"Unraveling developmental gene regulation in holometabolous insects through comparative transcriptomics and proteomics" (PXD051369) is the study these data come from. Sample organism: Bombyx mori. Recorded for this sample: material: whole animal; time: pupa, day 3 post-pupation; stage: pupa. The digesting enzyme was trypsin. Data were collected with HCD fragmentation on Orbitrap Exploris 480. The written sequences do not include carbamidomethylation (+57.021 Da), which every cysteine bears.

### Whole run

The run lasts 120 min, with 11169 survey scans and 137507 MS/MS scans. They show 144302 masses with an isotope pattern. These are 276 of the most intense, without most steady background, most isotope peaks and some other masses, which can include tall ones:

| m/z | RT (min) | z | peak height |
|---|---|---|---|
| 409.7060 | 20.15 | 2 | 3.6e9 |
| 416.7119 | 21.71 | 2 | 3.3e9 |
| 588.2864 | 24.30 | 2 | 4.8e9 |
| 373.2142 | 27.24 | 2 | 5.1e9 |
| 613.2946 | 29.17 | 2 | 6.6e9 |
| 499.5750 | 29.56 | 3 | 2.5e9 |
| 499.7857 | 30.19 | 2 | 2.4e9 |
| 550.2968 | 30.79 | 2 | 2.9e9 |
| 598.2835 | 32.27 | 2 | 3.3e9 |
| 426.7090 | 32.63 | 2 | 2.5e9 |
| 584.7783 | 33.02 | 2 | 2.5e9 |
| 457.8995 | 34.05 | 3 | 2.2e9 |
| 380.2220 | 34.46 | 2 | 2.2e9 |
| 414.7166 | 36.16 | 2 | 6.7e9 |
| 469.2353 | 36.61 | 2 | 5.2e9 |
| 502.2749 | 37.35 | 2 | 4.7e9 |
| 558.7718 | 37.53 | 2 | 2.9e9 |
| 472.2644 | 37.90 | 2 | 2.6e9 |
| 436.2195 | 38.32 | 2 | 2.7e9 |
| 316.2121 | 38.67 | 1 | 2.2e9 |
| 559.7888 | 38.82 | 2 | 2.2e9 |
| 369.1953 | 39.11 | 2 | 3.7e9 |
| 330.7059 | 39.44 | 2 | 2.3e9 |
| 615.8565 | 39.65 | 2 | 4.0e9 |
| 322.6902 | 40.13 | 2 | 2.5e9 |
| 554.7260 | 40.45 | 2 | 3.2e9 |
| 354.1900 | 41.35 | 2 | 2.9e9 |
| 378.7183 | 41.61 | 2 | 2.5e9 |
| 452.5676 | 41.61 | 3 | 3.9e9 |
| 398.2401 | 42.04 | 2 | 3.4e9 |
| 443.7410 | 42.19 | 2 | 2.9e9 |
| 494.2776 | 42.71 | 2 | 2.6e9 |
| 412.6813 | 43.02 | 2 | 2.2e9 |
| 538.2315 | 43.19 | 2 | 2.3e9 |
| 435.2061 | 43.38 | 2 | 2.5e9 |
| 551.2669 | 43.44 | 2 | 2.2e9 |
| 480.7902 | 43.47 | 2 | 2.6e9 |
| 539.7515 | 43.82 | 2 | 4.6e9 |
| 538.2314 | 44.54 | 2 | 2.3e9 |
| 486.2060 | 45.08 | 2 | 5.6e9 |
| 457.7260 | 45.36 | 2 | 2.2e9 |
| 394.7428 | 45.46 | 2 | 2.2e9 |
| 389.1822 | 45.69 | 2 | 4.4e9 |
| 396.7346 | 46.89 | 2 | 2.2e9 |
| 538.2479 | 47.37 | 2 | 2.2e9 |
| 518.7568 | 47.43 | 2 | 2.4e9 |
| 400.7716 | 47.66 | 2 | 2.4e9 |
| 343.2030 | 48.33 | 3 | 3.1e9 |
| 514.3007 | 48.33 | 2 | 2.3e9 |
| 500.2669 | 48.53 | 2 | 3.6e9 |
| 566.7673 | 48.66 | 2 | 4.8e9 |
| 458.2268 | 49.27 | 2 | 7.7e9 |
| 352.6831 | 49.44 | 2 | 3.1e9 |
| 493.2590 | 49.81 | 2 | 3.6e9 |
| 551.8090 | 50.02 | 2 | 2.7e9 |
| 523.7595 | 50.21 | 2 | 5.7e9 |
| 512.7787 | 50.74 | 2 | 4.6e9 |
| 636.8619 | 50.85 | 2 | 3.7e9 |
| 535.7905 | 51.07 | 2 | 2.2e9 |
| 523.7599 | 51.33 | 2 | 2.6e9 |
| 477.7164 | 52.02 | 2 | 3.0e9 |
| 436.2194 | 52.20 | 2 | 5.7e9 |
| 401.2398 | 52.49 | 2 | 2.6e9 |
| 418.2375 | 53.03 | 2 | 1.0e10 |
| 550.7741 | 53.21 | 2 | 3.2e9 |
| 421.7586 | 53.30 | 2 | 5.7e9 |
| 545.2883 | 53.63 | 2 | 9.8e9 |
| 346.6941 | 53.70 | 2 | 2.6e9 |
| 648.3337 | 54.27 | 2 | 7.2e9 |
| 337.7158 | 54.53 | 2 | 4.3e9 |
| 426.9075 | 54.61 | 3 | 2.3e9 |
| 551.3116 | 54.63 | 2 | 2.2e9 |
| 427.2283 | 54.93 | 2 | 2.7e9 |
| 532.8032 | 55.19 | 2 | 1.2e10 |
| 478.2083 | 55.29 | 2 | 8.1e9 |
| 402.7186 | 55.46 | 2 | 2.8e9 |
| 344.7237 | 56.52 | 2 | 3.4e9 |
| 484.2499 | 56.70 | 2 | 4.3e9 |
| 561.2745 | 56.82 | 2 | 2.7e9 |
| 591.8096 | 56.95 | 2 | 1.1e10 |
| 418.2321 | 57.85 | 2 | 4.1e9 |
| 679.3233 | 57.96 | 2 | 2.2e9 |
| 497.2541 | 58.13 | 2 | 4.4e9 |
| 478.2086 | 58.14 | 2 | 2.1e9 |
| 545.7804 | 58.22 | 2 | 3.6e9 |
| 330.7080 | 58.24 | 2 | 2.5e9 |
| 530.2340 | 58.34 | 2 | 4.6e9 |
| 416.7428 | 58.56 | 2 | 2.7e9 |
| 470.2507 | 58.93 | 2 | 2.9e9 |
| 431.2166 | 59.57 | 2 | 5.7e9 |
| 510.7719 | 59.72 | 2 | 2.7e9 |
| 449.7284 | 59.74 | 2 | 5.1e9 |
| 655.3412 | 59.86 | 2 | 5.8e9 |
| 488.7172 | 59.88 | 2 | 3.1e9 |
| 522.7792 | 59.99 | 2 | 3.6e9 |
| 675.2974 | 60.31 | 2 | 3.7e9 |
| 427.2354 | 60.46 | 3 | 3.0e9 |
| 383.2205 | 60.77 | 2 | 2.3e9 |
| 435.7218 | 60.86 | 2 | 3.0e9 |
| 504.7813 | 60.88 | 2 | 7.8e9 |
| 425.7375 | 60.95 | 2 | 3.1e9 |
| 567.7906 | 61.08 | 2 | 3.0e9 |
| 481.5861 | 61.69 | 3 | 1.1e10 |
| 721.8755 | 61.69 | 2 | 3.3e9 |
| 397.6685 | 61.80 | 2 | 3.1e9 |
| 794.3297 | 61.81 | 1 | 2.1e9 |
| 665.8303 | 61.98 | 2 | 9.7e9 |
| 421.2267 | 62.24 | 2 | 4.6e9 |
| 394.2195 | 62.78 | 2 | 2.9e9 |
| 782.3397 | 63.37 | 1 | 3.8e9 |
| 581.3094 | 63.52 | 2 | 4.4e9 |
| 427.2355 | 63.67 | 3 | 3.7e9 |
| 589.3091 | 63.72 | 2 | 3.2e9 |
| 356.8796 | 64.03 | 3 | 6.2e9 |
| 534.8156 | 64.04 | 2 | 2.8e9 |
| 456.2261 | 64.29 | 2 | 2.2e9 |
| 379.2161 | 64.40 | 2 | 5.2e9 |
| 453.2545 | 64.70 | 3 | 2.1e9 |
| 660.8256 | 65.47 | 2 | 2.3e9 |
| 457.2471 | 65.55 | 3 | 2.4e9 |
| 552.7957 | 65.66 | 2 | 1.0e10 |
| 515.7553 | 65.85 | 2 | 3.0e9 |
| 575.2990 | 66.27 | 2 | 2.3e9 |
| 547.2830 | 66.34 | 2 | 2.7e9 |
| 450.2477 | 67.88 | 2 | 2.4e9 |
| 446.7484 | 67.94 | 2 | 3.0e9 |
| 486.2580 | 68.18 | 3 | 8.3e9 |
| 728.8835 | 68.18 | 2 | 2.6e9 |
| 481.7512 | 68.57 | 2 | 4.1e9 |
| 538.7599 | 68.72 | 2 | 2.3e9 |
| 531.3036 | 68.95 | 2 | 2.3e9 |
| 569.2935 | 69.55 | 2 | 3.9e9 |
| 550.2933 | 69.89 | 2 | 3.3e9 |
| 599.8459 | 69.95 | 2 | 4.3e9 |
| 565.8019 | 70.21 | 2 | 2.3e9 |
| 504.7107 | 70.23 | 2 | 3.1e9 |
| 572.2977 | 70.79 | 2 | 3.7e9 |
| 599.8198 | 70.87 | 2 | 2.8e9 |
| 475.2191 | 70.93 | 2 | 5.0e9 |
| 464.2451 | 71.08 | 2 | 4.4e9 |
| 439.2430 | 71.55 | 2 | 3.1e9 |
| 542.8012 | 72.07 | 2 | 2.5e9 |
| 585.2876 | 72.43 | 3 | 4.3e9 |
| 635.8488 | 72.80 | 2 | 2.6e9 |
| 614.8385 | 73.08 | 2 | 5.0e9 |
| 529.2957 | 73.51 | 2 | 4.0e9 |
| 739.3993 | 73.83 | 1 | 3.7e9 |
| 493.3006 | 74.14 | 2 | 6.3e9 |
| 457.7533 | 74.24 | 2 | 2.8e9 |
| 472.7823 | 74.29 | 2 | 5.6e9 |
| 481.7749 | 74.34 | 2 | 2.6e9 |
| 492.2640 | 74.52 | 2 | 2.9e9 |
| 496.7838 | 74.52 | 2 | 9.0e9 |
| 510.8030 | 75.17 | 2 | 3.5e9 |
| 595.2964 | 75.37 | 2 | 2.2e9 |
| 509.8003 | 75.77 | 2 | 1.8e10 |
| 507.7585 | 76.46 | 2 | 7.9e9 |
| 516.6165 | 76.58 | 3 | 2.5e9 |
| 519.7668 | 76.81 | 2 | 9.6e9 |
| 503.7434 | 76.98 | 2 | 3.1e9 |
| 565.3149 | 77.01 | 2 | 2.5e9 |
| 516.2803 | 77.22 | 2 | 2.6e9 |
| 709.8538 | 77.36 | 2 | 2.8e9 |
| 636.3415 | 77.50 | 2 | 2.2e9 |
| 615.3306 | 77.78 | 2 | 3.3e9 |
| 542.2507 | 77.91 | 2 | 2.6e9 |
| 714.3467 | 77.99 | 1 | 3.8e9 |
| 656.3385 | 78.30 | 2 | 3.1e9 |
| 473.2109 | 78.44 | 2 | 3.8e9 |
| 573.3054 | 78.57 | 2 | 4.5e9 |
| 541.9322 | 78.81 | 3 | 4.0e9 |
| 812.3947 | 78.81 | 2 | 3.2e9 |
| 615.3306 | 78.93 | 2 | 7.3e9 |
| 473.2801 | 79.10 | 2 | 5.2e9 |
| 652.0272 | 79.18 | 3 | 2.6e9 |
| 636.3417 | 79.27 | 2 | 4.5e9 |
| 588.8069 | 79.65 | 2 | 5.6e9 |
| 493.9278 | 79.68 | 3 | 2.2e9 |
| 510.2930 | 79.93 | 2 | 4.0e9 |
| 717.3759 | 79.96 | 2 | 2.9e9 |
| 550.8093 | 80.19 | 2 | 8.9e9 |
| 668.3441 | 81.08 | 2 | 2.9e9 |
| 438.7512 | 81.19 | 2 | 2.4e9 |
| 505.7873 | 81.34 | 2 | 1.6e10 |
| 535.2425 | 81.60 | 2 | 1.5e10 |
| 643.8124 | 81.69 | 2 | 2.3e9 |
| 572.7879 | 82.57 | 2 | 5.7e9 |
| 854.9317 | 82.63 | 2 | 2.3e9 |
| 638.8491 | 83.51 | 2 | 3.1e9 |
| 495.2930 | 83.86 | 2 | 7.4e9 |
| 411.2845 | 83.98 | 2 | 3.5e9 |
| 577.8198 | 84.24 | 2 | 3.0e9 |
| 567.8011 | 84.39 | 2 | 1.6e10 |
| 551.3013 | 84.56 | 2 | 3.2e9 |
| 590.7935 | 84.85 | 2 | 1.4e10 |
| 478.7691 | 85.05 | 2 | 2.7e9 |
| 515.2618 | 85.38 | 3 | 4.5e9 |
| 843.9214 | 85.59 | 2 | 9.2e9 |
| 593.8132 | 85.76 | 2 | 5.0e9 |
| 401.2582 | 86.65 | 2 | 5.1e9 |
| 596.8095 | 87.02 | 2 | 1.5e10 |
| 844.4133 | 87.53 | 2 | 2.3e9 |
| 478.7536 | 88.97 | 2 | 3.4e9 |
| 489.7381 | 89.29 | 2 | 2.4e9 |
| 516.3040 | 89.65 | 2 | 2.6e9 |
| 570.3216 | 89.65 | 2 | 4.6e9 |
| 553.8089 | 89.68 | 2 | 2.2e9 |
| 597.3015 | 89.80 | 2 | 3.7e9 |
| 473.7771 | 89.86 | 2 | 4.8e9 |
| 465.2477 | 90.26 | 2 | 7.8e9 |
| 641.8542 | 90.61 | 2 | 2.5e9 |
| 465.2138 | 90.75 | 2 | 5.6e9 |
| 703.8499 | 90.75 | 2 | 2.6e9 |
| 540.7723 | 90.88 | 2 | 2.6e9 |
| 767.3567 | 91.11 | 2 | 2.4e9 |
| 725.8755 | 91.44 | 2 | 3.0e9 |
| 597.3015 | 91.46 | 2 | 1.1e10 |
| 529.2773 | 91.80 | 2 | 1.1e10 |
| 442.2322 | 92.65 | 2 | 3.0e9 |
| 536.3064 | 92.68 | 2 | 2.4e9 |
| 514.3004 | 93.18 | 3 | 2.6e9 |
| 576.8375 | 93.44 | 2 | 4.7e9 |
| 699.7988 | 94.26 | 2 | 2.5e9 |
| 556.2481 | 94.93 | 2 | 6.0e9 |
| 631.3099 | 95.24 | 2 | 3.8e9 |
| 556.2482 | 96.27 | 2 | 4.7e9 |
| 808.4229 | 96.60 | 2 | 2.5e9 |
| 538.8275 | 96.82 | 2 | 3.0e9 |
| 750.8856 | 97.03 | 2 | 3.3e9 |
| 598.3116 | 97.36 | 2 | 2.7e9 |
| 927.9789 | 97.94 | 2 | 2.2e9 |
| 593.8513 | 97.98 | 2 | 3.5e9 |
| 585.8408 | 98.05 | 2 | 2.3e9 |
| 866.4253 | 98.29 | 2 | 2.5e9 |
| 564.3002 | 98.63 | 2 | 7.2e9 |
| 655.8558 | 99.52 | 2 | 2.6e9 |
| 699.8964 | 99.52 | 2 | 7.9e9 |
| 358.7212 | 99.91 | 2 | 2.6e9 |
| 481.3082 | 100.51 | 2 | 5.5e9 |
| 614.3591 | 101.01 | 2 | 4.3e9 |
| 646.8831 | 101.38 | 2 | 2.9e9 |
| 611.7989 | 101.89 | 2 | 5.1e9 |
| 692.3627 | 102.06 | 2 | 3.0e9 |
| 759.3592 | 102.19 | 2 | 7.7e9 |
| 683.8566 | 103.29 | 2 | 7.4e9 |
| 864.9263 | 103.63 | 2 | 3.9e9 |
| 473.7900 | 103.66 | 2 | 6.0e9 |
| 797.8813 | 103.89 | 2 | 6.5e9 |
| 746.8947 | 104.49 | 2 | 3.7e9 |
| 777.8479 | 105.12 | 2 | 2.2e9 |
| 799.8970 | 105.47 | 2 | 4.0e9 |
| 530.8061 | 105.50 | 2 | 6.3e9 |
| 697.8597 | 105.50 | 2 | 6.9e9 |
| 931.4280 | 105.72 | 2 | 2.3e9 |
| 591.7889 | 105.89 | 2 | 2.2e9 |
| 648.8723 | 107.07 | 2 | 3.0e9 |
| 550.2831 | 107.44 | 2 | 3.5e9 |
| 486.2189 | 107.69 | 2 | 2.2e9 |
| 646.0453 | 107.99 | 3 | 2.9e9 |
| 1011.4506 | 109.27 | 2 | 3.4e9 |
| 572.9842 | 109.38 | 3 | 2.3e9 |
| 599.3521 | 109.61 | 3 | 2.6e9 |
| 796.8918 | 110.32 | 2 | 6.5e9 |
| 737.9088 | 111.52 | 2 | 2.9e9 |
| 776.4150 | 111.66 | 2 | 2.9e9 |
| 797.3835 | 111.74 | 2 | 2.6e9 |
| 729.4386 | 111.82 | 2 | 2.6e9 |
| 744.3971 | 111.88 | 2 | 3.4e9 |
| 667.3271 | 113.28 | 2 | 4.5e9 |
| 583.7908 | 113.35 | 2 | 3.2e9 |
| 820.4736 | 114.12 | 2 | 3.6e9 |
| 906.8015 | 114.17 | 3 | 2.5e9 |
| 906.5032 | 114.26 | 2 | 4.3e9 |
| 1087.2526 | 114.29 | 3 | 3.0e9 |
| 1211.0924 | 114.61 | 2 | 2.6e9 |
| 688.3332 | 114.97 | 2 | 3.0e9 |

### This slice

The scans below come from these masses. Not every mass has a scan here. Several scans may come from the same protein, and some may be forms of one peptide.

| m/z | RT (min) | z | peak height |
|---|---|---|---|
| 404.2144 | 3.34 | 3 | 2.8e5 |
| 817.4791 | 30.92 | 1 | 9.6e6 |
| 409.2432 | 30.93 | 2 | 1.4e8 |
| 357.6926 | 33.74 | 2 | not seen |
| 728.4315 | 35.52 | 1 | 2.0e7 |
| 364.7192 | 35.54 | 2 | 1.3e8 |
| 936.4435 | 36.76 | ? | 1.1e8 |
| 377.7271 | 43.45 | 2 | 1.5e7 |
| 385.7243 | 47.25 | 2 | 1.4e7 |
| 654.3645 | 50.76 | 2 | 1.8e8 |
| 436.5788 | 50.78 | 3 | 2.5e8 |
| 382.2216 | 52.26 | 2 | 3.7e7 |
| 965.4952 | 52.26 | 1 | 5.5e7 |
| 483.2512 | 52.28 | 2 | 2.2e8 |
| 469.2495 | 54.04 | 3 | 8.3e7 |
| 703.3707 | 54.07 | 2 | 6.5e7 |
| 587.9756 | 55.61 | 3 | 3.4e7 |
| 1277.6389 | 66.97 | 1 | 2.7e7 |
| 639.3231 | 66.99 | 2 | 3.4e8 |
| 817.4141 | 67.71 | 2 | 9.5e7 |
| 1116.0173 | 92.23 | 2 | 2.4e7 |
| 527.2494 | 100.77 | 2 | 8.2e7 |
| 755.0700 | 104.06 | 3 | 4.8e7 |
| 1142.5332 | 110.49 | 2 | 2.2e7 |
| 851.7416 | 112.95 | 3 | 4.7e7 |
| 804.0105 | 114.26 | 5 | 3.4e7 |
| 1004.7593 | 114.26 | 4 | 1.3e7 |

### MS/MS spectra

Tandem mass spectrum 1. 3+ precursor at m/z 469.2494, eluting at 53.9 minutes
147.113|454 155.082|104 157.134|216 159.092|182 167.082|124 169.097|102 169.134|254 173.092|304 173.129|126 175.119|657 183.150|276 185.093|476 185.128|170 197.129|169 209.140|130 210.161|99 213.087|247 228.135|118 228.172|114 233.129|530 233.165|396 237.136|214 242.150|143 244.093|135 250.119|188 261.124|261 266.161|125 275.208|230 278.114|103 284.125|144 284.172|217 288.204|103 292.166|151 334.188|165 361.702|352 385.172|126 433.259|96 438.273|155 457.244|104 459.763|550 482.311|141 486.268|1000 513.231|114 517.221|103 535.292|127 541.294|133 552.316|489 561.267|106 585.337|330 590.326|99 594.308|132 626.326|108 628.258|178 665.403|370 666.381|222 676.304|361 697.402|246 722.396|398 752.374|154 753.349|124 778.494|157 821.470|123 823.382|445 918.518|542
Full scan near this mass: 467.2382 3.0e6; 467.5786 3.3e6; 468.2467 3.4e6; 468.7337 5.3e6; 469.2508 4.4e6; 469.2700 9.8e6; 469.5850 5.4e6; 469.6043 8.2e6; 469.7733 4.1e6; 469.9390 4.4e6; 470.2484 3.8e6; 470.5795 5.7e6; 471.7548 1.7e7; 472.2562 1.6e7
Interpretation: DPATDQLINYKK 99%
Peak annotations: {"147.11": "y1", "185.09": "a2", "213.09": "b2", "275.21": "y2", "284.13": "b3", "385.17": "b4", "438.27": "y3", "513.23": "int PATDQ", "535.29": "y4-NH3", "552.32": "y4", "628.26": "b6", "665.40": "y5"}

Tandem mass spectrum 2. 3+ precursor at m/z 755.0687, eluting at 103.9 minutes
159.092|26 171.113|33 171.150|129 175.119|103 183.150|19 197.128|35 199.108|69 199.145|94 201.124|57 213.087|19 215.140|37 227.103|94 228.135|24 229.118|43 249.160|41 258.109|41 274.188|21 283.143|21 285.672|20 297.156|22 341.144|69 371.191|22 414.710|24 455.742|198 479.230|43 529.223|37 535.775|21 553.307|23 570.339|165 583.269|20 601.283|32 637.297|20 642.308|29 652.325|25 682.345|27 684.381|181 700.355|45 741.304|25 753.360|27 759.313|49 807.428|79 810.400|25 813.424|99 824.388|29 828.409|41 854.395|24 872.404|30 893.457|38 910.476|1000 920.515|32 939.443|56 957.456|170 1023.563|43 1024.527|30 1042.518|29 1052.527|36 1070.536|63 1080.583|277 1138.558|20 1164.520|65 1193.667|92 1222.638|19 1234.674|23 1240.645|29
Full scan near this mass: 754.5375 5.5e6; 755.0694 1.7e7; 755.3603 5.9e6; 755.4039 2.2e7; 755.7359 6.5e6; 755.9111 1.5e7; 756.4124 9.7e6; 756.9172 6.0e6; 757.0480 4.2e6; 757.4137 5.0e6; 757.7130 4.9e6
Interpretation: GAAWGGAAVSELADALLHRELR 45%
Peak annotations: {"159.09": "Imm-W", "175.12": "y1", "553.31": "y9-NH3++", "642.31": "b8", "810.40": "b10-H2O", "828.41": "b10", "939.44": "b11-H2O", "957.46": "b11", "1023.56": "y19-H2O++", "1052.53": "b12-H2O", "1070.54": "b12", "1193.67": "y10"}

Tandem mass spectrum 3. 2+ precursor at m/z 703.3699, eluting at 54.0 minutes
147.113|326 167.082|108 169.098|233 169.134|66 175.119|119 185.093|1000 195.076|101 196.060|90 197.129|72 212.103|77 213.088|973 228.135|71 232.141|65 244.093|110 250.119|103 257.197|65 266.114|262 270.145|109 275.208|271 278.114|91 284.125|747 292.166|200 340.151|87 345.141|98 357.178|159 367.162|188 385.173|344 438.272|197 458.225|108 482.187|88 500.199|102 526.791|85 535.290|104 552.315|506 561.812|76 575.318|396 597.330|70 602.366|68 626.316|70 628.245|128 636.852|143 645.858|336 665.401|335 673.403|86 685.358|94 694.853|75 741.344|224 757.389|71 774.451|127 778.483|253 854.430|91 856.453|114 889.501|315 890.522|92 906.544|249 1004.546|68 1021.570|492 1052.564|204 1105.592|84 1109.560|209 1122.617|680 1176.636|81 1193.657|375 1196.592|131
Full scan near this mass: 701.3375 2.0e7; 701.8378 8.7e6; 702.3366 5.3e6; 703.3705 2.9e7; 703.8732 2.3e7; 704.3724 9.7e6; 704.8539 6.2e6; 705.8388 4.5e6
Same neutral mass as scan 1, at another charge and at about the same time. Shared peaks include scan 1's b2, b3, b4, y1, y2, y3, y4 and y5.
Interpretation: DPATDQLINYKK 99%
Peak annotations: {"147.11": "y1", "169.10": "int PA", "185.09": "a2", "195.08": "b2-H2O", "213.09": "b2", "228.14": "int IN", "244.09": "int DQ", "250.12": "int NY-CO", "257.20": "y2-H2O", "266.11": "b3-H2O", "270.15": "int PAT", "275.21": "y2", "278.11": "int NY", "284.13": "b3", "292.17": "int YK", "345.14": "int TDQ", "357.18": "a4", "367.16": "b4-H2O", "385.17": "b4", "438.27": "y3", "458.23": "int TDQL", "482.19": "b5-H2O", "500.20": "b5", "535.29": "y4-NH3", "552.32": "y4", "561.81": "y9++", "597.33": "y10++", "626.32": "int PATDQL", "636.85": "y11-H2O++", "645.86": "y11++", "665.40": "y5", "694.85": "parent-NH3++", "741.34": "b7", "778.48": "y6", "854.43": "b8", "906.54": "y7", "1004.55": "y8-NH3", "1021.57": "y8", "1105.59": "y9-NH3", "1122.62": "y9", "1176.64": "y10-NH3", "1193.66": "y10"}
Likely co-fragmented peptide: NPSGYDTATINVR/2 at m/z 704.35, with y1 175.12, b2 212.10, y5 602.37, y6 673.40, y7 774.45, y10 1109.56, y11 1196.59

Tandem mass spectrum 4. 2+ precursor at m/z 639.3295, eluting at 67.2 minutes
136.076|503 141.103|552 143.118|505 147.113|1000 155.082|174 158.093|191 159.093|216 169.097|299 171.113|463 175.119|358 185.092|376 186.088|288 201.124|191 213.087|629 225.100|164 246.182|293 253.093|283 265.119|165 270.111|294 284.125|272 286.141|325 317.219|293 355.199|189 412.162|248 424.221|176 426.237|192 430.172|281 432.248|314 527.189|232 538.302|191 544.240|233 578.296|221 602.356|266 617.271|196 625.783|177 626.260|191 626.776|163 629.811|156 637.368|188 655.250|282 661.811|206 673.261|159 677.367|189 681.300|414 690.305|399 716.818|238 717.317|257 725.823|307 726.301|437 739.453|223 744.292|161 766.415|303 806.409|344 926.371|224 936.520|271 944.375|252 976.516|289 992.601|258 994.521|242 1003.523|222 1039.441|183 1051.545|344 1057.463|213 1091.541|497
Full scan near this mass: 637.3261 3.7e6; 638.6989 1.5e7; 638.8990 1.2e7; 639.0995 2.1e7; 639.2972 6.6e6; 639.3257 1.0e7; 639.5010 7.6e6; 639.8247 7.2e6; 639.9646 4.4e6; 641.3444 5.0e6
Relative to scan 3, this peptide measures about 128.08 Da lighter. Shared peaks include that scan's b2, b3 and y1. Moved by the same mass: scan 3's y9 to 994.52 (y8 here).
Interpretation: DPATDQLINYK 85%
Peak annotations: {"136.08": "Imm-Y", "147.11": "y1", "185.09": "a2", "213.09": "b2", "284.13": "b3", "424.22": "y3", "976.52": "y8-H2O", "994.52": "y8"}
Likely co-fragmented peptide: EYHDQAAEIHGQAVNAAEDHSWQAVDAVK/5 at m/z 638.70, with y2 246.18, y3 317.22, b3 430.17, y4 432.25, y6 602.36, b5 673.26, b6 744.29, b8 944.38, y9 1003.52, b9 1057.46

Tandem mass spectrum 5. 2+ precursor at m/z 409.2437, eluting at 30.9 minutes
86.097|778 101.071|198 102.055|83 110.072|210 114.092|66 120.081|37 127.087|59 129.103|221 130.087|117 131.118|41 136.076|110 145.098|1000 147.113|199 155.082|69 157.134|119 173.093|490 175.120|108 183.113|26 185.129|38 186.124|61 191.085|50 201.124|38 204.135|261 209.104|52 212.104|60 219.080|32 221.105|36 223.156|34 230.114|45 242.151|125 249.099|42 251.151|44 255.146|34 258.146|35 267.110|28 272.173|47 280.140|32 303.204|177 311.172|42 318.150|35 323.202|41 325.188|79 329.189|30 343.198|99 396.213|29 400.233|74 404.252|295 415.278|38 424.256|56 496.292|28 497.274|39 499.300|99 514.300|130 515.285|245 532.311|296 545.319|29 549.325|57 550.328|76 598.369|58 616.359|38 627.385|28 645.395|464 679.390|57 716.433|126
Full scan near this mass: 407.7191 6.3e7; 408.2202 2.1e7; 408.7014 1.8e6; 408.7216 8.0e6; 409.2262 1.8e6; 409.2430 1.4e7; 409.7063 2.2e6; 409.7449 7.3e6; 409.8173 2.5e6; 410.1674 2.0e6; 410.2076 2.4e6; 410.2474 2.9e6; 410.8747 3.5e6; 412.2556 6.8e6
Interpretation: TAIQTVGK 99%
Peak annotations: {"86.10": "Imm-L/I", "101.07": "Imm-Q", "129.10": "y1-H2O", "130.09": "y1-NH3", "145.10": "a2", "147.11": "y1", "155.08": "b2-H2O", "157.13": "int AI-CO", "173.09": "b2", "183.11": "int TV-H2O", "185.13": "int AI", "186.12": "y2-H2O", "201.12": "int TV", "204.14": "y2", "212.10": "int QT-H2O", "230.11": "int QT", "242.15": "int IQ", "258.15": "y5-NH3++", "303.20": "y3", "323.20": "y6++", "325.19": "int IQT-H2O", "343.20": "int IQT", "404.25": "y4", "497.27": "b5-H2O", "514.30": "y5-H2O", "515.29": "b5", "532.31": "y5", "627.39": "y6-H2O", "645.40": "y6", "716.43": "y7"}

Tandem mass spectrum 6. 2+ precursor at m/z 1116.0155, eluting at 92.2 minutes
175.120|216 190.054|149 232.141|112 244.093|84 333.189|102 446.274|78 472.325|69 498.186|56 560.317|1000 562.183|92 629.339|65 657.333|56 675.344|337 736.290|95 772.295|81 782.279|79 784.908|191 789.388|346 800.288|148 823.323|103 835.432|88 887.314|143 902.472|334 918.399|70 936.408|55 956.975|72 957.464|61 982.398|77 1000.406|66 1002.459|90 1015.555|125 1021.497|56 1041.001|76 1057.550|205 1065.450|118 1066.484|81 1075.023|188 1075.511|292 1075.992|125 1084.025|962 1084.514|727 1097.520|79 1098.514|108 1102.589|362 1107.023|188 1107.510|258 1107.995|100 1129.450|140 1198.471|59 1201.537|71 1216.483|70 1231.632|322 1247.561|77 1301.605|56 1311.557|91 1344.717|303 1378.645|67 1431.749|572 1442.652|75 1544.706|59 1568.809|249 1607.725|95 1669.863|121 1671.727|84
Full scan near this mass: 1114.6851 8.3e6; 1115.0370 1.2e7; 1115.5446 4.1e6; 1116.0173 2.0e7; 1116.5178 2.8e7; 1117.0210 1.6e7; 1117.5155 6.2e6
Interpretation: not identified

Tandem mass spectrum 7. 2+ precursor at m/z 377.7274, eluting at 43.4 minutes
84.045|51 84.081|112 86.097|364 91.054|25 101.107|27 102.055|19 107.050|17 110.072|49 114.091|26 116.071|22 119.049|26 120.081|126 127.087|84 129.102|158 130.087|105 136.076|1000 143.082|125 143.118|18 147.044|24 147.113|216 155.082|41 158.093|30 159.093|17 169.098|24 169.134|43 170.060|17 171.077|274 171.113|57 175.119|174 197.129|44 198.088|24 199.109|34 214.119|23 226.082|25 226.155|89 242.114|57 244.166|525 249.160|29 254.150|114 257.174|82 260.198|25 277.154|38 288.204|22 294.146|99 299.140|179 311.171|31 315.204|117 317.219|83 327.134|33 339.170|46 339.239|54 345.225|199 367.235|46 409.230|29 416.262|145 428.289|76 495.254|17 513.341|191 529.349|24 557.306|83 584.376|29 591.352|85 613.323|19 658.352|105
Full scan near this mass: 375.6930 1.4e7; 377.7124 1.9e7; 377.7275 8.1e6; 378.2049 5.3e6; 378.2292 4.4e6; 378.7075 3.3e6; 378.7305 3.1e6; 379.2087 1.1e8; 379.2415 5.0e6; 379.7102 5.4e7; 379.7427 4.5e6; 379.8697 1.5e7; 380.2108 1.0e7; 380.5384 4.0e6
Interpretation: [Delta:H(2)C(2)]-SGAPVGIK 80%
Peak annotations: {"84.08": "Imm-K-NH3", "86.10": "Imm-L/I", "101.11": "Imm-K", "129.10": "y1-H2O", "130.09": "y1-NH3", "143.08": "a2", "147.11": "y1", "171.08": "b2", "214.12": "a3", "242.11": "b3", "254.15": "int PVG", "257.17": "y5++", "260.20": "y2", "311.17": "a4", "317.22": "y3", "339.17": "b4", "367.24": "int PVGI", "495.25": "b6", "513.34": "y5", "584.38": "y6"}

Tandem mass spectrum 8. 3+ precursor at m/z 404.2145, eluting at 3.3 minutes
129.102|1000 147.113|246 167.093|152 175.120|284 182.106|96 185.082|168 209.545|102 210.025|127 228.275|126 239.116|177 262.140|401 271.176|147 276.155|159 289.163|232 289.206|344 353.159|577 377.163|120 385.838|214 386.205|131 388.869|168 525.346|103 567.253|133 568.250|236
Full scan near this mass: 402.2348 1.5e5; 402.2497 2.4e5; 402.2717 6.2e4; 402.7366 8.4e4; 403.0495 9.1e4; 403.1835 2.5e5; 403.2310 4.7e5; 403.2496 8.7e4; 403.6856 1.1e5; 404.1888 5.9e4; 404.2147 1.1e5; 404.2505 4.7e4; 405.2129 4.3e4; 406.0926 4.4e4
Interpretation: no confident match

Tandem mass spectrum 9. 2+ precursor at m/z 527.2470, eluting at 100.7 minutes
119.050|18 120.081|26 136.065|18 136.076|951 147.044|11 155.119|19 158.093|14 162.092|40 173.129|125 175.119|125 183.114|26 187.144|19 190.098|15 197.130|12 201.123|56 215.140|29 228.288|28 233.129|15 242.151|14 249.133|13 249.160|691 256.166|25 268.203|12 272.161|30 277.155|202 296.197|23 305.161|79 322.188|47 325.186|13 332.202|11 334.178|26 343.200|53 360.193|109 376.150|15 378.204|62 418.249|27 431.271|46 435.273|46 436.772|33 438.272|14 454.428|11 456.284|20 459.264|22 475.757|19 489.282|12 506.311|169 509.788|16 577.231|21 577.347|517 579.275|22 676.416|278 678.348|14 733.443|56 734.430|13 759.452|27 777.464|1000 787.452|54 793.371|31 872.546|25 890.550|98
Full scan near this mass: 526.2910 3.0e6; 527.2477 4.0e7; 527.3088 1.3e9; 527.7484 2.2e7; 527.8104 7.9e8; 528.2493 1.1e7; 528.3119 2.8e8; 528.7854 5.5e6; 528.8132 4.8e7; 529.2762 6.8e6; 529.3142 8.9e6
Interpretation: none found
Part of the spectrum fits: YLTVAAIFR/2 at m/z 527.31, with y1 175.12, b2 277.16, y2 322.19, b3 378.20, y3 435.27, y4 506.31, y5 577.35, y6 676.42, y7 777.46, y8 890.55

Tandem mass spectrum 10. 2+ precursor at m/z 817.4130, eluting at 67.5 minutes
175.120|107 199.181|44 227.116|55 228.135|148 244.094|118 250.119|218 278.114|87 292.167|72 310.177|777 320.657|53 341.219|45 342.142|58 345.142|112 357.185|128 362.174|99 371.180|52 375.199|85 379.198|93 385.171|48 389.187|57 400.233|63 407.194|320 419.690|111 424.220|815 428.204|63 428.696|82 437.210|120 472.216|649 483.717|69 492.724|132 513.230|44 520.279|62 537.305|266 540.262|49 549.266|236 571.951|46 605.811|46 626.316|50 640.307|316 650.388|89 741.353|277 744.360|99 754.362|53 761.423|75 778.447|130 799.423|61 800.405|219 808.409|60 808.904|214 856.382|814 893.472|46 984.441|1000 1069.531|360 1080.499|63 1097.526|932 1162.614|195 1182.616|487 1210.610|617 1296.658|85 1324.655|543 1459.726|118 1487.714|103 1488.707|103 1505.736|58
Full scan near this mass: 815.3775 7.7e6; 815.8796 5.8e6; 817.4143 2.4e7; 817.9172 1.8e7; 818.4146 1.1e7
Interpretation: [Acetyl]-ASRDPATDQLINYK 99%
Peak annotations: {"228.14": "int IN", "244.09": "int DQ", "250.12": "int NY-CO", "278.11": "int NY", "292.17": "y2-H2O", "310.18": "y2", "341.22": "int LIN", "345.14": "int TDQ", "357.19": "b3", "362.17": "b7-H2O++", "371.18": "b7++", "385.17": "int DPAT", "407.19": "y3-NH3", "419.69": "b8-H2O++", "424.22": "y3", "428.70": "b8++", "472.22": "b4", "483.72": "b9-H2O++", "492.72": "b9++", "513.23": "int PATDQ", "520.28": "y4-NH3", "537.31": "y4", "540.26": "b10-H2O++", "549.27": "b10++", "605.81": "b11++", "626.32": "int PATDQL", "640.31": "b6", "650.39": "y5", "741.35": "b7", "744.36": "b13++", "761.42": "y6-NH3", "778.45": "y6", "808.41": "parent-H2O++", "808.90": "parent-NH3++", "856.38": "b8", "893.47": "y7", "984.44": "b9", "1069.53": "a10", "1080.50": "b10-NH3", "1097.53": "b10", "1162.61": "y10", "1182.62": "a11", "1210.61": "b11", "1296.66": "a12", "1324.66": "b12", "1459.73": "a13", "1487.71": "b13", "1488.71": "b13 M+1"}

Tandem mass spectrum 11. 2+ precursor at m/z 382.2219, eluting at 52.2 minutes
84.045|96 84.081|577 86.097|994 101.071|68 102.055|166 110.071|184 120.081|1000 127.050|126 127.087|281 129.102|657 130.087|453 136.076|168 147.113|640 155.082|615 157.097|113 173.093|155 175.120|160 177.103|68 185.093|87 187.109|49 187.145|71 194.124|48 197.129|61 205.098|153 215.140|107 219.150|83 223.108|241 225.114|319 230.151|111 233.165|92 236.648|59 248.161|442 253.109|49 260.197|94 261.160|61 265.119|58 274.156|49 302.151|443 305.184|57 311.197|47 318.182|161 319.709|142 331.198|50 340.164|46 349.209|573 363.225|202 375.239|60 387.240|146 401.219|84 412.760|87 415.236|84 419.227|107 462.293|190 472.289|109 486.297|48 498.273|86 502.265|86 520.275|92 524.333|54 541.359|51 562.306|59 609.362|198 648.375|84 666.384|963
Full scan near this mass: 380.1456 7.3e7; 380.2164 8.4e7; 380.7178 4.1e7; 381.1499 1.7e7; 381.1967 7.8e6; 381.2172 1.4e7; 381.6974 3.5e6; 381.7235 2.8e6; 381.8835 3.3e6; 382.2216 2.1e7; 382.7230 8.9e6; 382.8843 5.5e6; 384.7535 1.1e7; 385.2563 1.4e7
Interpretation: PGFITTK 99%
Peak annotations: {"84.08": "Imm-K-NH3", "86.10": "Imm-L/I", "120.08": "Imm-F", "127.09": "a2", "129.10": "y1-H2O", "130.09": "y1-NH3", "147.11": "y1", "155.08": "b2", "177.10": "int GF-CO", "187.15": "int IT-CO", "197.13": "int IT-H2O", "205.10": "int GF", "215.14": "int IT", "230.15": "y2-H2O", "233.17": "int FI-CO", "248.16": "y2", "261.16": "int FI", "274.16": "a3", "302.15": "b3", "305.18": "y5++", "318.18": "int GFI", "331.20": "y3-H2O", "349.21": "y3", "387.24": "a4", "415.24": "b4", "419.23": "int GFIT", "462.29": "y4", "498.27": "b5-H2O", "609.36": "y5", "648.38": "y6-H2O", "666.38": "y6"}

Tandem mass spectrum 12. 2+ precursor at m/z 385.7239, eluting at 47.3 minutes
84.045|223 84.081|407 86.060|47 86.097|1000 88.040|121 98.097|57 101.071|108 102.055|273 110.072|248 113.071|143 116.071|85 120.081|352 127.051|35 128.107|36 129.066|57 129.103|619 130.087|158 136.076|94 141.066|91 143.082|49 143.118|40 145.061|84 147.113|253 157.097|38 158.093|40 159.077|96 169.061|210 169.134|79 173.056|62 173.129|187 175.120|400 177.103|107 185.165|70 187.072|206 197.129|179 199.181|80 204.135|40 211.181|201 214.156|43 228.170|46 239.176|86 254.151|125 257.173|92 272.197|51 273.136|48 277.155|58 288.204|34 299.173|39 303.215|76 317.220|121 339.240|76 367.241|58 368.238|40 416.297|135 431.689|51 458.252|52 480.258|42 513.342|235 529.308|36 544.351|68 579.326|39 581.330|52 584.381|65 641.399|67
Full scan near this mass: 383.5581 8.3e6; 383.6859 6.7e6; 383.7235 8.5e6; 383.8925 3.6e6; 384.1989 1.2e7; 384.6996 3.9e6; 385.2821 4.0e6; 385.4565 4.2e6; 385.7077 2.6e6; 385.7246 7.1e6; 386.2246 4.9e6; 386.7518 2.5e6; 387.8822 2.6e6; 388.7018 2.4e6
Interpretation: [Acetyl]-SGAPVGIK 85%
Peak annotations: {"84.08": "Imm-K-NH3", "86.10": "Imm-L/I", "102.06": "a1", "129.10": "y1-H2O", "130.09": "y1-NH3", "147.11": "y1", "159.08": "a2", "169.06": "b2-H2O", "187.07": "b2", "254.15": "int PVG", "257.17": "y5++", "317.22": "y3", "513.34": "y5", "584.38": "y6", "641.40": "y7"}

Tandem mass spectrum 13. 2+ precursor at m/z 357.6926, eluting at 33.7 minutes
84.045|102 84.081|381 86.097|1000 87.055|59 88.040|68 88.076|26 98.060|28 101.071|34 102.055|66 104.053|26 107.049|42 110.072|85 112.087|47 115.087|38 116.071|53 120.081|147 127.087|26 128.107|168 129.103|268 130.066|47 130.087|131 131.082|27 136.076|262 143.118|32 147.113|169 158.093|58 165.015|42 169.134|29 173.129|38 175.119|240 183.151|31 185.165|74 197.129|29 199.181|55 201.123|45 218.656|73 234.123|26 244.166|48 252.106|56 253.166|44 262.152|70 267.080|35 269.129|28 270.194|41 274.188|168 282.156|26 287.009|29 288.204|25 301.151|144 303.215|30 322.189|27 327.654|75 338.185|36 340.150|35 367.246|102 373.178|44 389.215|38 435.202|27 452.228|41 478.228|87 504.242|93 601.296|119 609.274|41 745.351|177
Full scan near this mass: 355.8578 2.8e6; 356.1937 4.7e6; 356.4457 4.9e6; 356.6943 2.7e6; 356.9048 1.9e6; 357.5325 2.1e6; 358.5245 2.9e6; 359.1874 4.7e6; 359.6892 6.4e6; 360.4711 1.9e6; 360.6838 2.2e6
Interpretation: LPGEGNK 45%
Peak annotations: {"84.05": "Imm-E-H2O", "84.08": "Imm-K-NH3", "86.10": "Imm-L/I", "87.06": "Imm-N", "102.06": "Imm-E", "129.10": "y1-H2O", "130.09": "y1-NH3", "147.11": "y1", "183.15": "a2", "301.15": "y6++", "504.24": "y5", "601.30": "y6"}

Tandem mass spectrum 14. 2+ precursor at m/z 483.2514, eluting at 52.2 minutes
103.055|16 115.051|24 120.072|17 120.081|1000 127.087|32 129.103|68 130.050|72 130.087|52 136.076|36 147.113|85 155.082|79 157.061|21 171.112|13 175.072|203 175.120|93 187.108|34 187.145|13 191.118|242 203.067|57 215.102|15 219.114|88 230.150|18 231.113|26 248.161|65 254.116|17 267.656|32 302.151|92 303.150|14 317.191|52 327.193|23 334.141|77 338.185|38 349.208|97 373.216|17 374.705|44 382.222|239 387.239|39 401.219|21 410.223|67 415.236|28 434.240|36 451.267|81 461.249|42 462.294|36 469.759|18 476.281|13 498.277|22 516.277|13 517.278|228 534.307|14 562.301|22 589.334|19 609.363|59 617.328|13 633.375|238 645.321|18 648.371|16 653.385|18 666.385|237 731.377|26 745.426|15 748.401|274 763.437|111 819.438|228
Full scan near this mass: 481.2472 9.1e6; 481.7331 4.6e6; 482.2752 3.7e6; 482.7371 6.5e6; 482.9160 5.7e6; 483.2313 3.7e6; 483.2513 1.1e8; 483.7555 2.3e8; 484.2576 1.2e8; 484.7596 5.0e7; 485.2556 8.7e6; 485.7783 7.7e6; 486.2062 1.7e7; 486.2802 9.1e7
Against scan 11, this peptide measures about 202.06 Da heavier. The two peak together, so the shorter may have broken off the longer in the ion source. The peaks in common include that scan's y1, y2, y3, y4, y5 and y6.
Interpretation: DSPGFITTK 99%
Peak annotations: {"120.08": "Imm-F", "127.09": "int PG-CO", "129.10": "y1-H2O", "130.09": "y1-NH3", "147.11": "y1", "155.08": "int PG", "175.07": "a2", "203.07": "b2", "230.15": "y2-H2O", "248.16": "y2", "302.15": "int PGF", "349.21": "y3", "373.22": "y7-H2O++", "382.22": "y7++", "415.24": "int PGFI", "462.29": "y4", "609.36": "y5", "617.33": "int PGFITT", "648.37": "y6-H2O", "666.39": "y6", "745.43": "y7-H2O", "763.44": "y7"}

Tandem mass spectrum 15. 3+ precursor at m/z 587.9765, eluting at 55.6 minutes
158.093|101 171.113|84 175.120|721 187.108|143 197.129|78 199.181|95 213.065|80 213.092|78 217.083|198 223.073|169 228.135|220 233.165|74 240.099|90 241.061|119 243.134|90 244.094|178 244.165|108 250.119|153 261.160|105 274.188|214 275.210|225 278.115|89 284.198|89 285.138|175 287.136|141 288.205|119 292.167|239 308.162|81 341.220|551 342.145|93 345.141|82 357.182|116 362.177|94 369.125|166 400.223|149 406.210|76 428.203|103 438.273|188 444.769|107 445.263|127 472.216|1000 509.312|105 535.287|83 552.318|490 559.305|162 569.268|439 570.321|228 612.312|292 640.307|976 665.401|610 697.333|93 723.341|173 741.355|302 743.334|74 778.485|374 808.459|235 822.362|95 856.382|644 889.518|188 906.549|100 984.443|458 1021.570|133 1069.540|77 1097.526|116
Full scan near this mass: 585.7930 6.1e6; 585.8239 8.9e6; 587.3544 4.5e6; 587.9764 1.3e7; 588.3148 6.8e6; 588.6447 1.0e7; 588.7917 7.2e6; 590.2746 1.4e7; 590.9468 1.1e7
Compared with scan 10, this peptide measures about 128.10 Da heavier. Recurring here: that scan's b4, b6, b7, b8, b9 and b10. Moved by the same mass: that scan's y2 to 438.27 (y3 here), y3 to 552.32 (y4 here), y4 to 665.40 (y5 here), y5 to 778.49 (y6 here), y6 to 906.55 (y7 here).
Interpretation: [Acetyl]-ASRDPATDQLINYKK 99%
Peak annotations: {"217.08": "int TD", "228.14": "int IN", "244.09": "int DQ", "250.12": "int NY-CO", "275.21": "y2", "278.12": "int NY", "285.14": "b5++", "292.17": "int YK", "341.22": "int LIN", "345.14": "int TDQ", "362.18": "b7-H2O++", "406.21": "int NYK", "438.27": "y3", "445.26": "y7-NH3++", "472.22": "b4", "535.29": "y4-NH3", "552.32": "y4", "569.27": "b5", "612.31": "a6", "640.31": "b6", "665.40": "y5", "723.34": "b7-H2O", "741.36": "b7", "778.49": "y6", "856.38": "b8", "889.52": "y7-NH3", "906.55": "y7", "984.44": "b9", "1021.57": "y8", "1097.53": "b10"}

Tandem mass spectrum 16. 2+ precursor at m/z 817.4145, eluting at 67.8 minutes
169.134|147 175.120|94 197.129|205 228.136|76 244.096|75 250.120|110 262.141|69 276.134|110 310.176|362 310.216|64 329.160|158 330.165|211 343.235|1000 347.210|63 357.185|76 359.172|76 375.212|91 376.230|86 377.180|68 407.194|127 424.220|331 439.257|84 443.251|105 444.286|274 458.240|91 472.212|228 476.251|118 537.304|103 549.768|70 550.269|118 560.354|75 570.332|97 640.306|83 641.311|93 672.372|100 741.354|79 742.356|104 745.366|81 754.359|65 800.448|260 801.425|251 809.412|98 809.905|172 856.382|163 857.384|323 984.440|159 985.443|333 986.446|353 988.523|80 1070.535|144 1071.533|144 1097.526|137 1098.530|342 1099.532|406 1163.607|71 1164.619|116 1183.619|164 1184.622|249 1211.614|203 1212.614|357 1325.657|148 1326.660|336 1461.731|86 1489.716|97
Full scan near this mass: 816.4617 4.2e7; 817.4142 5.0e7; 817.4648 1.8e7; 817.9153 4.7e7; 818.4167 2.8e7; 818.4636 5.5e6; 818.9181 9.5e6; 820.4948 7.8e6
The same precursor as scan 10 and at about the same time. Shared peaks include scan 10's b6, b7, b8, b9, b10, y2, y3 and y4.
Interpretation: [Acetyl]-ASRDPATDQLINYK 99%
Peak annotations: {"310.18": "y2", "357.19": "b3", "407.19": "y3-NH3", "424.22": "y3", "472.21": "b4", "537.30": "y4", "640.31": "b6", "741.35": "b7", "856.38": "b8", "984.44": "b9", "1097.53": "b10"}

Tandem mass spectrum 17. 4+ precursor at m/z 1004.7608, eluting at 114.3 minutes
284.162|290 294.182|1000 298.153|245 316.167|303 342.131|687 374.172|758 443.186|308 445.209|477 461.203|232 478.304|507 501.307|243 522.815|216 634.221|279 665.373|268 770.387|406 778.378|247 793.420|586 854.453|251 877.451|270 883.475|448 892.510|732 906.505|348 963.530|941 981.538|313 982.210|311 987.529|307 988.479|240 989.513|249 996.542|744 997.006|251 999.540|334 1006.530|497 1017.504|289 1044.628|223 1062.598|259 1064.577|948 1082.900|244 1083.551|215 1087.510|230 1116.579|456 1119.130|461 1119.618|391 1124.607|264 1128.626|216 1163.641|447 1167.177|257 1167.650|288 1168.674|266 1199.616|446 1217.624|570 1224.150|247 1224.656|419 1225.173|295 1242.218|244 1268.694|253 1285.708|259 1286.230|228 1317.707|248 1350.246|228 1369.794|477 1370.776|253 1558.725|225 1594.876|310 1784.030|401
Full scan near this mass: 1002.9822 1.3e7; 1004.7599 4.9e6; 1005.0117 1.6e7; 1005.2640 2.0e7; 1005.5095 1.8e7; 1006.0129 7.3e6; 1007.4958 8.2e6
Interpretation: NPATHLKDPDM[Oxidation]FWDFLTLRPETIHQLLYLFGDR 60%
Peak annotations: {"770.39": "y6", "877.45": "b8", "883.48": "y7", "996.54": "y8", "1082.90": "b27+++", "1124.61": "y9", "1224.15": "y20++", "1224.66": "y20++ M+1"}

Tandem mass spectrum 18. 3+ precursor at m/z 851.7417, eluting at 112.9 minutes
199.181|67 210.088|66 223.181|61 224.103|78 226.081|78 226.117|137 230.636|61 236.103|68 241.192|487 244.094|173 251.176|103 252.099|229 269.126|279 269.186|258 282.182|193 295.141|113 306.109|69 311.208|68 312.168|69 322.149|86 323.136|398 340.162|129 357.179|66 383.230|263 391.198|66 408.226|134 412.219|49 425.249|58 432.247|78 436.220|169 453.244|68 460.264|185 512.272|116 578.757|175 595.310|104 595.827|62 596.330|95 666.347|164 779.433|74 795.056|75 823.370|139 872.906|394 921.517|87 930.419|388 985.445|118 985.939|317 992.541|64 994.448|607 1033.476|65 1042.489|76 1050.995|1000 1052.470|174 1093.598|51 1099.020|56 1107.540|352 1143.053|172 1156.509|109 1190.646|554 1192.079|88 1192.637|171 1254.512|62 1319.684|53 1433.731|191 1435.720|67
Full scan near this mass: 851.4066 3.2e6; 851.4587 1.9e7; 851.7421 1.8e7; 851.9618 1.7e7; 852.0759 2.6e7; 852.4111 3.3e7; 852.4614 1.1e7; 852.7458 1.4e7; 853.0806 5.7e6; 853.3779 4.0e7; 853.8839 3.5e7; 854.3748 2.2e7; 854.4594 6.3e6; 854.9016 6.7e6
Interpretation: NGPALLQDVNFLDEMSSFDRER 90%
Peak annotations: {"226.12": "int GPA", "230.64": "y3++", "244.09": "int QD", "252.10": "b3-NH3", "269.13": "b3", "282.18": "int PAL", "312.17": "a4", "322.15": "b4-H2O", "323.14": "b4-NH3", "340.16": "b4", "357.18": "int LQD", "425.25": "a5", "436.22": "b5-NH3", "453.24": "b5", "460.26": "y3", "578.76": "y9++", "823.37": "y13++", "872.91": "y14++", "930.42": "y15++", "985.45": "y16-H2O++", "985.94": "y16-NH3++", "994.45": "y16++", "1051.00": "y17++", "1099.02": "y18-NH3++", "1107.54": "y18++", "1143.05": "y19++", "1156.51": "y9", "1254.51": "y10-NH3"}

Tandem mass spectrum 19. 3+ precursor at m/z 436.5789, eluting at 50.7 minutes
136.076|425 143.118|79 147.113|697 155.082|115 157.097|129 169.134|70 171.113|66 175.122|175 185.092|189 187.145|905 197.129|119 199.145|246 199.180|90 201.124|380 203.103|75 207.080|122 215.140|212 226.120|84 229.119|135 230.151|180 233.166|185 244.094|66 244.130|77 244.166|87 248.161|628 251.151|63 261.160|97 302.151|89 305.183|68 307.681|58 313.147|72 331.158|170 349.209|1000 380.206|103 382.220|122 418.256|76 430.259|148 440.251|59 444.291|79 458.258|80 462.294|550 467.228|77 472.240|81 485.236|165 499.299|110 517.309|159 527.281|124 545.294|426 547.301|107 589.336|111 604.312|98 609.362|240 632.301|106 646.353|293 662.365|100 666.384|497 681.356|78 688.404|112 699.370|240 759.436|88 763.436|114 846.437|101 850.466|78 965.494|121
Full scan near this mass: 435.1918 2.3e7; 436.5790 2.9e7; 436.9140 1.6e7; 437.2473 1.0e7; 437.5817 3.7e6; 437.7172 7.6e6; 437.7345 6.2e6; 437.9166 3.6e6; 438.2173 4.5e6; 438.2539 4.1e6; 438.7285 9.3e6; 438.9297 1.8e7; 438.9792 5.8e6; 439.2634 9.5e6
Against scan 14, this peptide measures about 342.23 Da heavier. Shared peaks include scan 14's y1, y2, y3, y4, y5, y6, y7 and y7++. Shifted by that mass: that scan's b2 to 545.29 (b5 here).
Interpretation: TLKDSPGFITTK 99%
Peak annotations: {"147.11": "y1", "155.08": "int PG", "157.10": "int SP-CO", "185.09": "int SP", "187.15": "a2", "197.13": "b2-H2O", "203.10": "int TT", "215.14": "b2", "230.15": "y2-H2O", "233.17": "int FI-CO", "244.13": "int KD", "248.16": "y2", "261.16": "int FI", "302.15": "int PGF", "305.18": "y5++", "349.21": "y3", "382.22": "y7++", "440.25": "b4-H2O", "458.26": "b4", "462.29": "y4", "527.28": "b5-H2O", "545.29": "b5", "547.30": "y10++", "609.36": "y5", "666.38": "y6", "681.36": "b7-H2O", "699.37": "b7", "763.44": "y7", "846.44": "b8", "850.47": "y8", "965.49": "y9"}

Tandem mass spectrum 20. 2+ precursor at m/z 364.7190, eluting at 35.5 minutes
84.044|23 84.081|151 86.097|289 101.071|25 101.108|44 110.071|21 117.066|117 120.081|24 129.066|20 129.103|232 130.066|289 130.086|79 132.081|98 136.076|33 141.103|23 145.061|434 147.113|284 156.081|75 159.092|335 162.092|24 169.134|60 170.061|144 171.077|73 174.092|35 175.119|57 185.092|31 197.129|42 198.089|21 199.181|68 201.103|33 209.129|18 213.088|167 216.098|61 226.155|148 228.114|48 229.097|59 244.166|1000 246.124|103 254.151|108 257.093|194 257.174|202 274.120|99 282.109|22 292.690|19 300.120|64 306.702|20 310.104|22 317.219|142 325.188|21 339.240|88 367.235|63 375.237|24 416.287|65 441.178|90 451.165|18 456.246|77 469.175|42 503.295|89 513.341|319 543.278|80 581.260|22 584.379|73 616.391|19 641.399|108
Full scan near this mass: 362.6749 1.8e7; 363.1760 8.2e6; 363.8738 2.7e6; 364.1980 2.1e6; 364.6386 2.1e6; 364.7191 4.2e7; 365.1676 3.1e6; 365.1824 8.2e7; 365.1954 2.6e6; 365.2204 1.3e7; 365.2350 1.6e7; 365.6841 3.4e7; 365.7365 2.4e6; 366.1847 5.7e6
Compared with scan 12, the neutral mass is about 42.01 Da lighter. Shared peaks include scan 12's y1, y3, y5, y5++, y6 and y7. Shifted by that mass: scan 12's b2 to 145.06.
Interpretation: SGAPVGIK 99%
Peak annotations: {"84.08": "Imm-K-NH3", "86.10": "Imm-L/I", "101.11": "Imm-K", "117.07": "a2", "129.10": "y1-H2O", "130.09": "y1-NH3", "145.06": "b2", "147.11": "y1", "198.09": "b3-H2O", "216.10": "b3", "254.15": "int PVG", "257.17": "y5++", "292.69": "y6++", "317.22": "y3", "325.19": "int GAPV", "367.24": "int PVGI", "416.29": "y4", "513.34": "y5", "584.38": "y6", "641.40": "y7"}

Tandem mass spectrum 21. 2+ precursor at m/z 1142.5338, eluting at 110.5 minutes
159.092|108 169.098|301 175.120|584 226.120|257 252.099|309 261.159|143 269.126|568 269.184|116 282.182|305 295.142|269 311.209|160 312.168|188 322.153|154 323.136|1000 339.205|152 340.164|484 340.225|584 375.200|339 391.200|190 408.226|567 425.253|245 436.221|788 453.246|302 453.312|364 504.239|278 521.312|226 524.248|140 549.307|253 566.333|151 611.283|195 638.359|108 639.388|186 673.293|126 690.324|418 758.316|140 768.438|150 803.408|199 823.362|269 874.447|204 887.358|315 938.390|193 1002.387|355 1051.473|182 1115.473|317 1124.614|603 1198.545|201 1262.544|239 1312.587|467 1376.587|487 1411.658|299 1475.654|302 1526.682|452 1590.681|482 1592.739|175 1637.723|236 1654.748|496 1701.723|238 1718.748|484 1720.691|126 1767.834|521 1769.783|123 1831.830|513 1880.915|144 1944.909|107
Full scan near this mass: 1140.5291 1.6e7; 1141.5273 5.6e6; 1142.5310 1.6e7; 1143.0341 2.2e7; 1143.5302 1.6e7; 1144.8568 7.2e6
Against scan 18, the neutral mass is about 269.15 Da lighter. The peaks in common include that scan's b3, b4 and b5. Shifted by that mass: scan 18's y9 to 887.36 (y7 here).
Interpretation: NGPALLQDVNFLDEM[Oxidation]SSFDR 99%
Peak annotations: {"169.10": "int PA", "175.12": "y1", "226.12": "int GPA", "252.10": "b3-NH3", "261.16": "int FL", "269.13": "b3", "282.18": "int PAL", "312.17": "a4", "322.15": "b4-H2O", "323.14": "b4-NH3", "339.21": "int GPAL", "340.16": "b4", "425.25": "a5", "436.22": "b5-NH3", "453.25": "b5", "524.25": "y4", "549.31": "b6-NH3", "566.33": "b6", "611.28": "y5", "758.32": "y6", "823.36": "y7-CH4SO", "887.36": "y7", "938.39": "y8-CH4SO", "1002.39": "y8", "1051.47": "y9-CH4SO", "1115.47": "y9", "1198.55": "y10-CH4SO", "1262.54": "y10", "1312.59": "y11-CH4SO", "1376.59": "y11", "1411.66": "y12-CH4SO", "1475.65": "y12", "1526.68": "y13-CH4SO", "1590.68": "y13", "1654.75": "y14-CH4SO", "1701.72": "y14-NH3", "1718.75": "y14", "1767.83": "y15-CH4SO", "1831.83": "y15", "1880.92": "y16-CH4SO", "1944.91": "y16"}

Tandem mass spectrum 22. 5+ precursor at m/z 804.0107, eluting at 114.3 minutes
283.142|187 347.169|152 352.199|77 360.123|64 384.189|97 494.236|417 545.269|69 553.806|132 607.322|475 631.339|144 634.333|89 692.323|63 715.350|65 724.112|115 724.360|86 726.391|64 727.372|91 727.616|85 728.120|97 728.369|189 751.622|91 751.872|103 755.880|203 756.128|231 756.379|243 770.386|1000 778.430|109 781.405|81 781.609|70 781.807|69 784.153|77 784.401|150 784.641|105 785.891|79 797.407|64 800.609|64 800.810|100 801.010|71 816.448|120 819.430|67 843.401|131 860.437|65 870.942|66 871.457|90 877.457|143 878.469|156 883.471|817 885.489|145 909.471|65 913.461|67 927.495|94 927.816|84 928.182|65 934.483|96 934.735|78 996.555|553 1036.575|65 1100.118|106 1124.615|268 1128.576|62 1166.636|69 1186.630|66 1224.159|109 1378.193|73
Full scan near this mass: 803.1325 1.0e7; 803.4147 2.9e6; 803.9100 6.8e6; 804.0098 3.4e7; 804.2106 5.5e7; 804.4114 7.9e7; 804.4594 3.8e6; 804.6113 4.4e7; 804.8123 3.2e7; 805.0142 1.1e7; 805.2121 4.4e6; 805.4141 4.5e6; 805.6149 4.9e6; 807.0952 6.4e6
Interpretation: NPATHLKDPDM[Oxidation]FWDFLTLRPETIHQLLYLFGDR 99%
Peak annotations: {"283.14": "b3", "347.17": "y3", "352.20": "int THL", "360.12": "int PDM[Oxidation]", "384.19": "b4", "494.24": "y4", "545.27": "b10++", "553.81": "y9-H2O++", "607.32": "y5", "631.34": "y10++", "634.33": "b6", "692.32": "b12++", "770.39": "y6", "800.61": "parent-NH3^5", "800.81": "parent-NH3^5 M+1", "801.01": "parent-NH3^5 M+2", "816.45": "y20+++", "860.44": "b8-NH3", "877.46": "b8", "878.47": "y21+++", "883.47": "y7", "927.50": "y22+++", "996.56": "y8", "1036.58": "y17++", "1124.62": "y9", "1166.64": "y19++", "1224.16": "y20++", "1378.19": "b23++"}

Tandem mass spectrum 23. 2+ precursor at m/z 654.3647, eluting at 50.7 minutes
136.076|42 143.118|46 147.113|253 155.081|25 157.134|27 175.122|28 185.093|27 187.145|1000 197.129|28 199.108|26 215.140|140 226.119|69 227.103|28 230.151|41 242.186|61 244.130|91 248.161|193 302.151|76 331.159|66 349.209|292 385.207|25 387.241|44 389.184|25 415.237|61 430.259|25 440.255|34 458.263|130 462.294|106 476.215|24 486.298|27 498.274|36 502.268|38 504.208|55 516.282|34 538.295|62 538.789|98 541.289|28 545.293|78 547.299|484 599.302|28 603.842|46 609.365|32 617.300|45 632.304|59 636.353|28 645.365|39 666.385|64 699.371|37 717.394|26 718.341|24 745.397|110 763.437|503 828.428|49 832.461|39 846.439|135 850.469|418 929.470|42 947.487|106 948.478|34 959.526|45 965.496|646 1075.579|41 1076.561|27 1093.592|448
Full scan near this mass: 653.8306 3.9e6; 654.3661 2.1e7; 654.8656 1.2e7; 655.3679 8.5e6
The same neutral mass as scan 19, at another charge and at about the same time. Shared peaks include scan 19's y3, y4, y5, y6, y7, y8, y9 and y10++.
Interpretation: TLKDSPGFITTK 99%
Peak annotations: {"147.11": "y1", "155.08": "int PG", "185.09": "int SP", "187.15": "a2", "197.13": "b2-H2O", "215.14": "b2", "230.15": "y2-H2O", "242.19": "int LK", "244.13": "int KD", "248.16": "y2", "302.15": "int PGF", "331.16": "int KDS", "349.21": "y3", "389.18": "int SPGF", "415.24": "int PGFI", "440.26": "b4-H2O", "458.26": "b4", "462.29": "y4", "516.28": "int PGFIT", "538.30": "y10-H2O++", "538.79": "y10-NH3++", "545.29": "b5", "547.30": "y10++", "603.84": "y11++", "609.37": "y5", "645.37": "parent-H2O++", "666.39": "y6", "699.37": "b7", "763.44": "y7", "828.43": "b8-H2O", "832.46": "y8-H2O", "846.44": "b8", "850.47": "y8", "947.49": "y9-H2O", "948.48": "y9-NH3", "959.53": "b9", "965.50": "y9", "1075.58": "y10-H2O", "1076.56": "y10-NH3", "1093.59": "y10"}

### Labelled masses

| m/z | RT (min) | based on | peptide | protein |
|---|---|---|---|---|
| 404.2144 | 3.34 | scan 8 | unknown | - |
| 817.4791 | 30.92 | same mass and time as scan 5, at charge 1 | TAIQTVGK | CAT |
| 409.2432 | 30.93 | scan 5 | TAIQTVGK | CAT |
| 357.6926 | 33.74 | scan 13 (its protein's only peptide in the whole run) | LPGEGNK (only a guess) | Uncharacterized protein (A0A8R2R4L6), if the peptide is right (rests on one peptide) |
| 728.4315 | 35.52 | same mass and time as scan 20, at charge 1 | SGAPVGIK | CAT |
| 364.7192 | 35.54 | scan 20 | SGAPVGIK | CAT |
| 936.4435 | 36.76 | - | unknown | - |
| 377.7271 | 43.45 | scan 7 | [Delta:H(2)C(2)]-SGAPVGIK (uncertain) | CAT, if the peptide is right |
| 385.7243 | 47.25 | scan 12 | [Acetyl]-SGAPVGIK | CAT |
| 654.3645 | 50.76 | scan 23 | TLKDSPGFITTK | CAT |
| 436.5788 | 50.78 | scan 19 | TLKDSPGFITTK | CAT |
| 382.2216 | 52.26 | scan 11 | PGFITTK | CAT |
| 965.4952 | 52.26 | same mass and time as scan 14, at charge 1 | DSPGFITTK | CAT |
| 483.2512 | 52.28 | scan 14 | DSPGFITTK | CAT |
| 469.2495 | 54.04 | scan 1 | DPATDQLINYKK | CAT |
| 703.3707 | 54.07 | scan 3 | DPATDQLINYKK | CAT |
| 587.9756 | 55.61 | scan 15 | [Acetyl]-ASRDPATDQLINYKK | CAT |
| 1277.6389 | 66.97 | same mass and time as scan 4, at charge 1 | DPATDQLINYK | CAT |
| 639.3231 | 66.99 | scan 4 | DPATDQLINYK | CAT |
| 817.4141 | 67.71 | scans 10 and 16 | [Acetyl]-ASRDPATDQLINYK | CAT |
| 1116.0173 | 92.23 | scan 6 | unknown | - |
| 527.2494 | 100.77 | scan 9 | unknown | - |
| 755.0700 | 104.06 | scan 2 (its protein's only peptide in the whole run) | GAAWGGAAVSELADALLHRELR (only a guess) | Protein NRDE2 homolog (A0A8R2M6A9), if the peptide is right (rests on one peptide) |
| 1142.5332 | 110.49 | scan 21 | NGPALLQDVNFLDEM[Oxidation]SSFDR | CAT |
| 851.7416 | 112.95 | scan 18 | NGPALLQDVNFLDEMSSFDRER | CAT |
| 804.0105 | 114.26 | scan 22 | NPATHLKDPDM[Oxidation]FWDFLTLRPETIHQLLYLFGDR | a variant or close relative of CAT |
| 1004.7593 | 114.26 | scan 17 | NPATHLKDPDM[Oxidation]FWDFLTLRPETIHQLLYLFGDR (uncertain) | a variant or close relative of CAT, if the peptide is right |

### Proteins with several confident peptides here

- Scans 1, 3, 4, 5, 10, 11, 12, 14, 15, 16, 18, 19, 20, 21, 22 and 23: 12 peptides of Catalase (CAT, Q68AP5) or of its close relatives. Scans 7 and 17 may belong here too.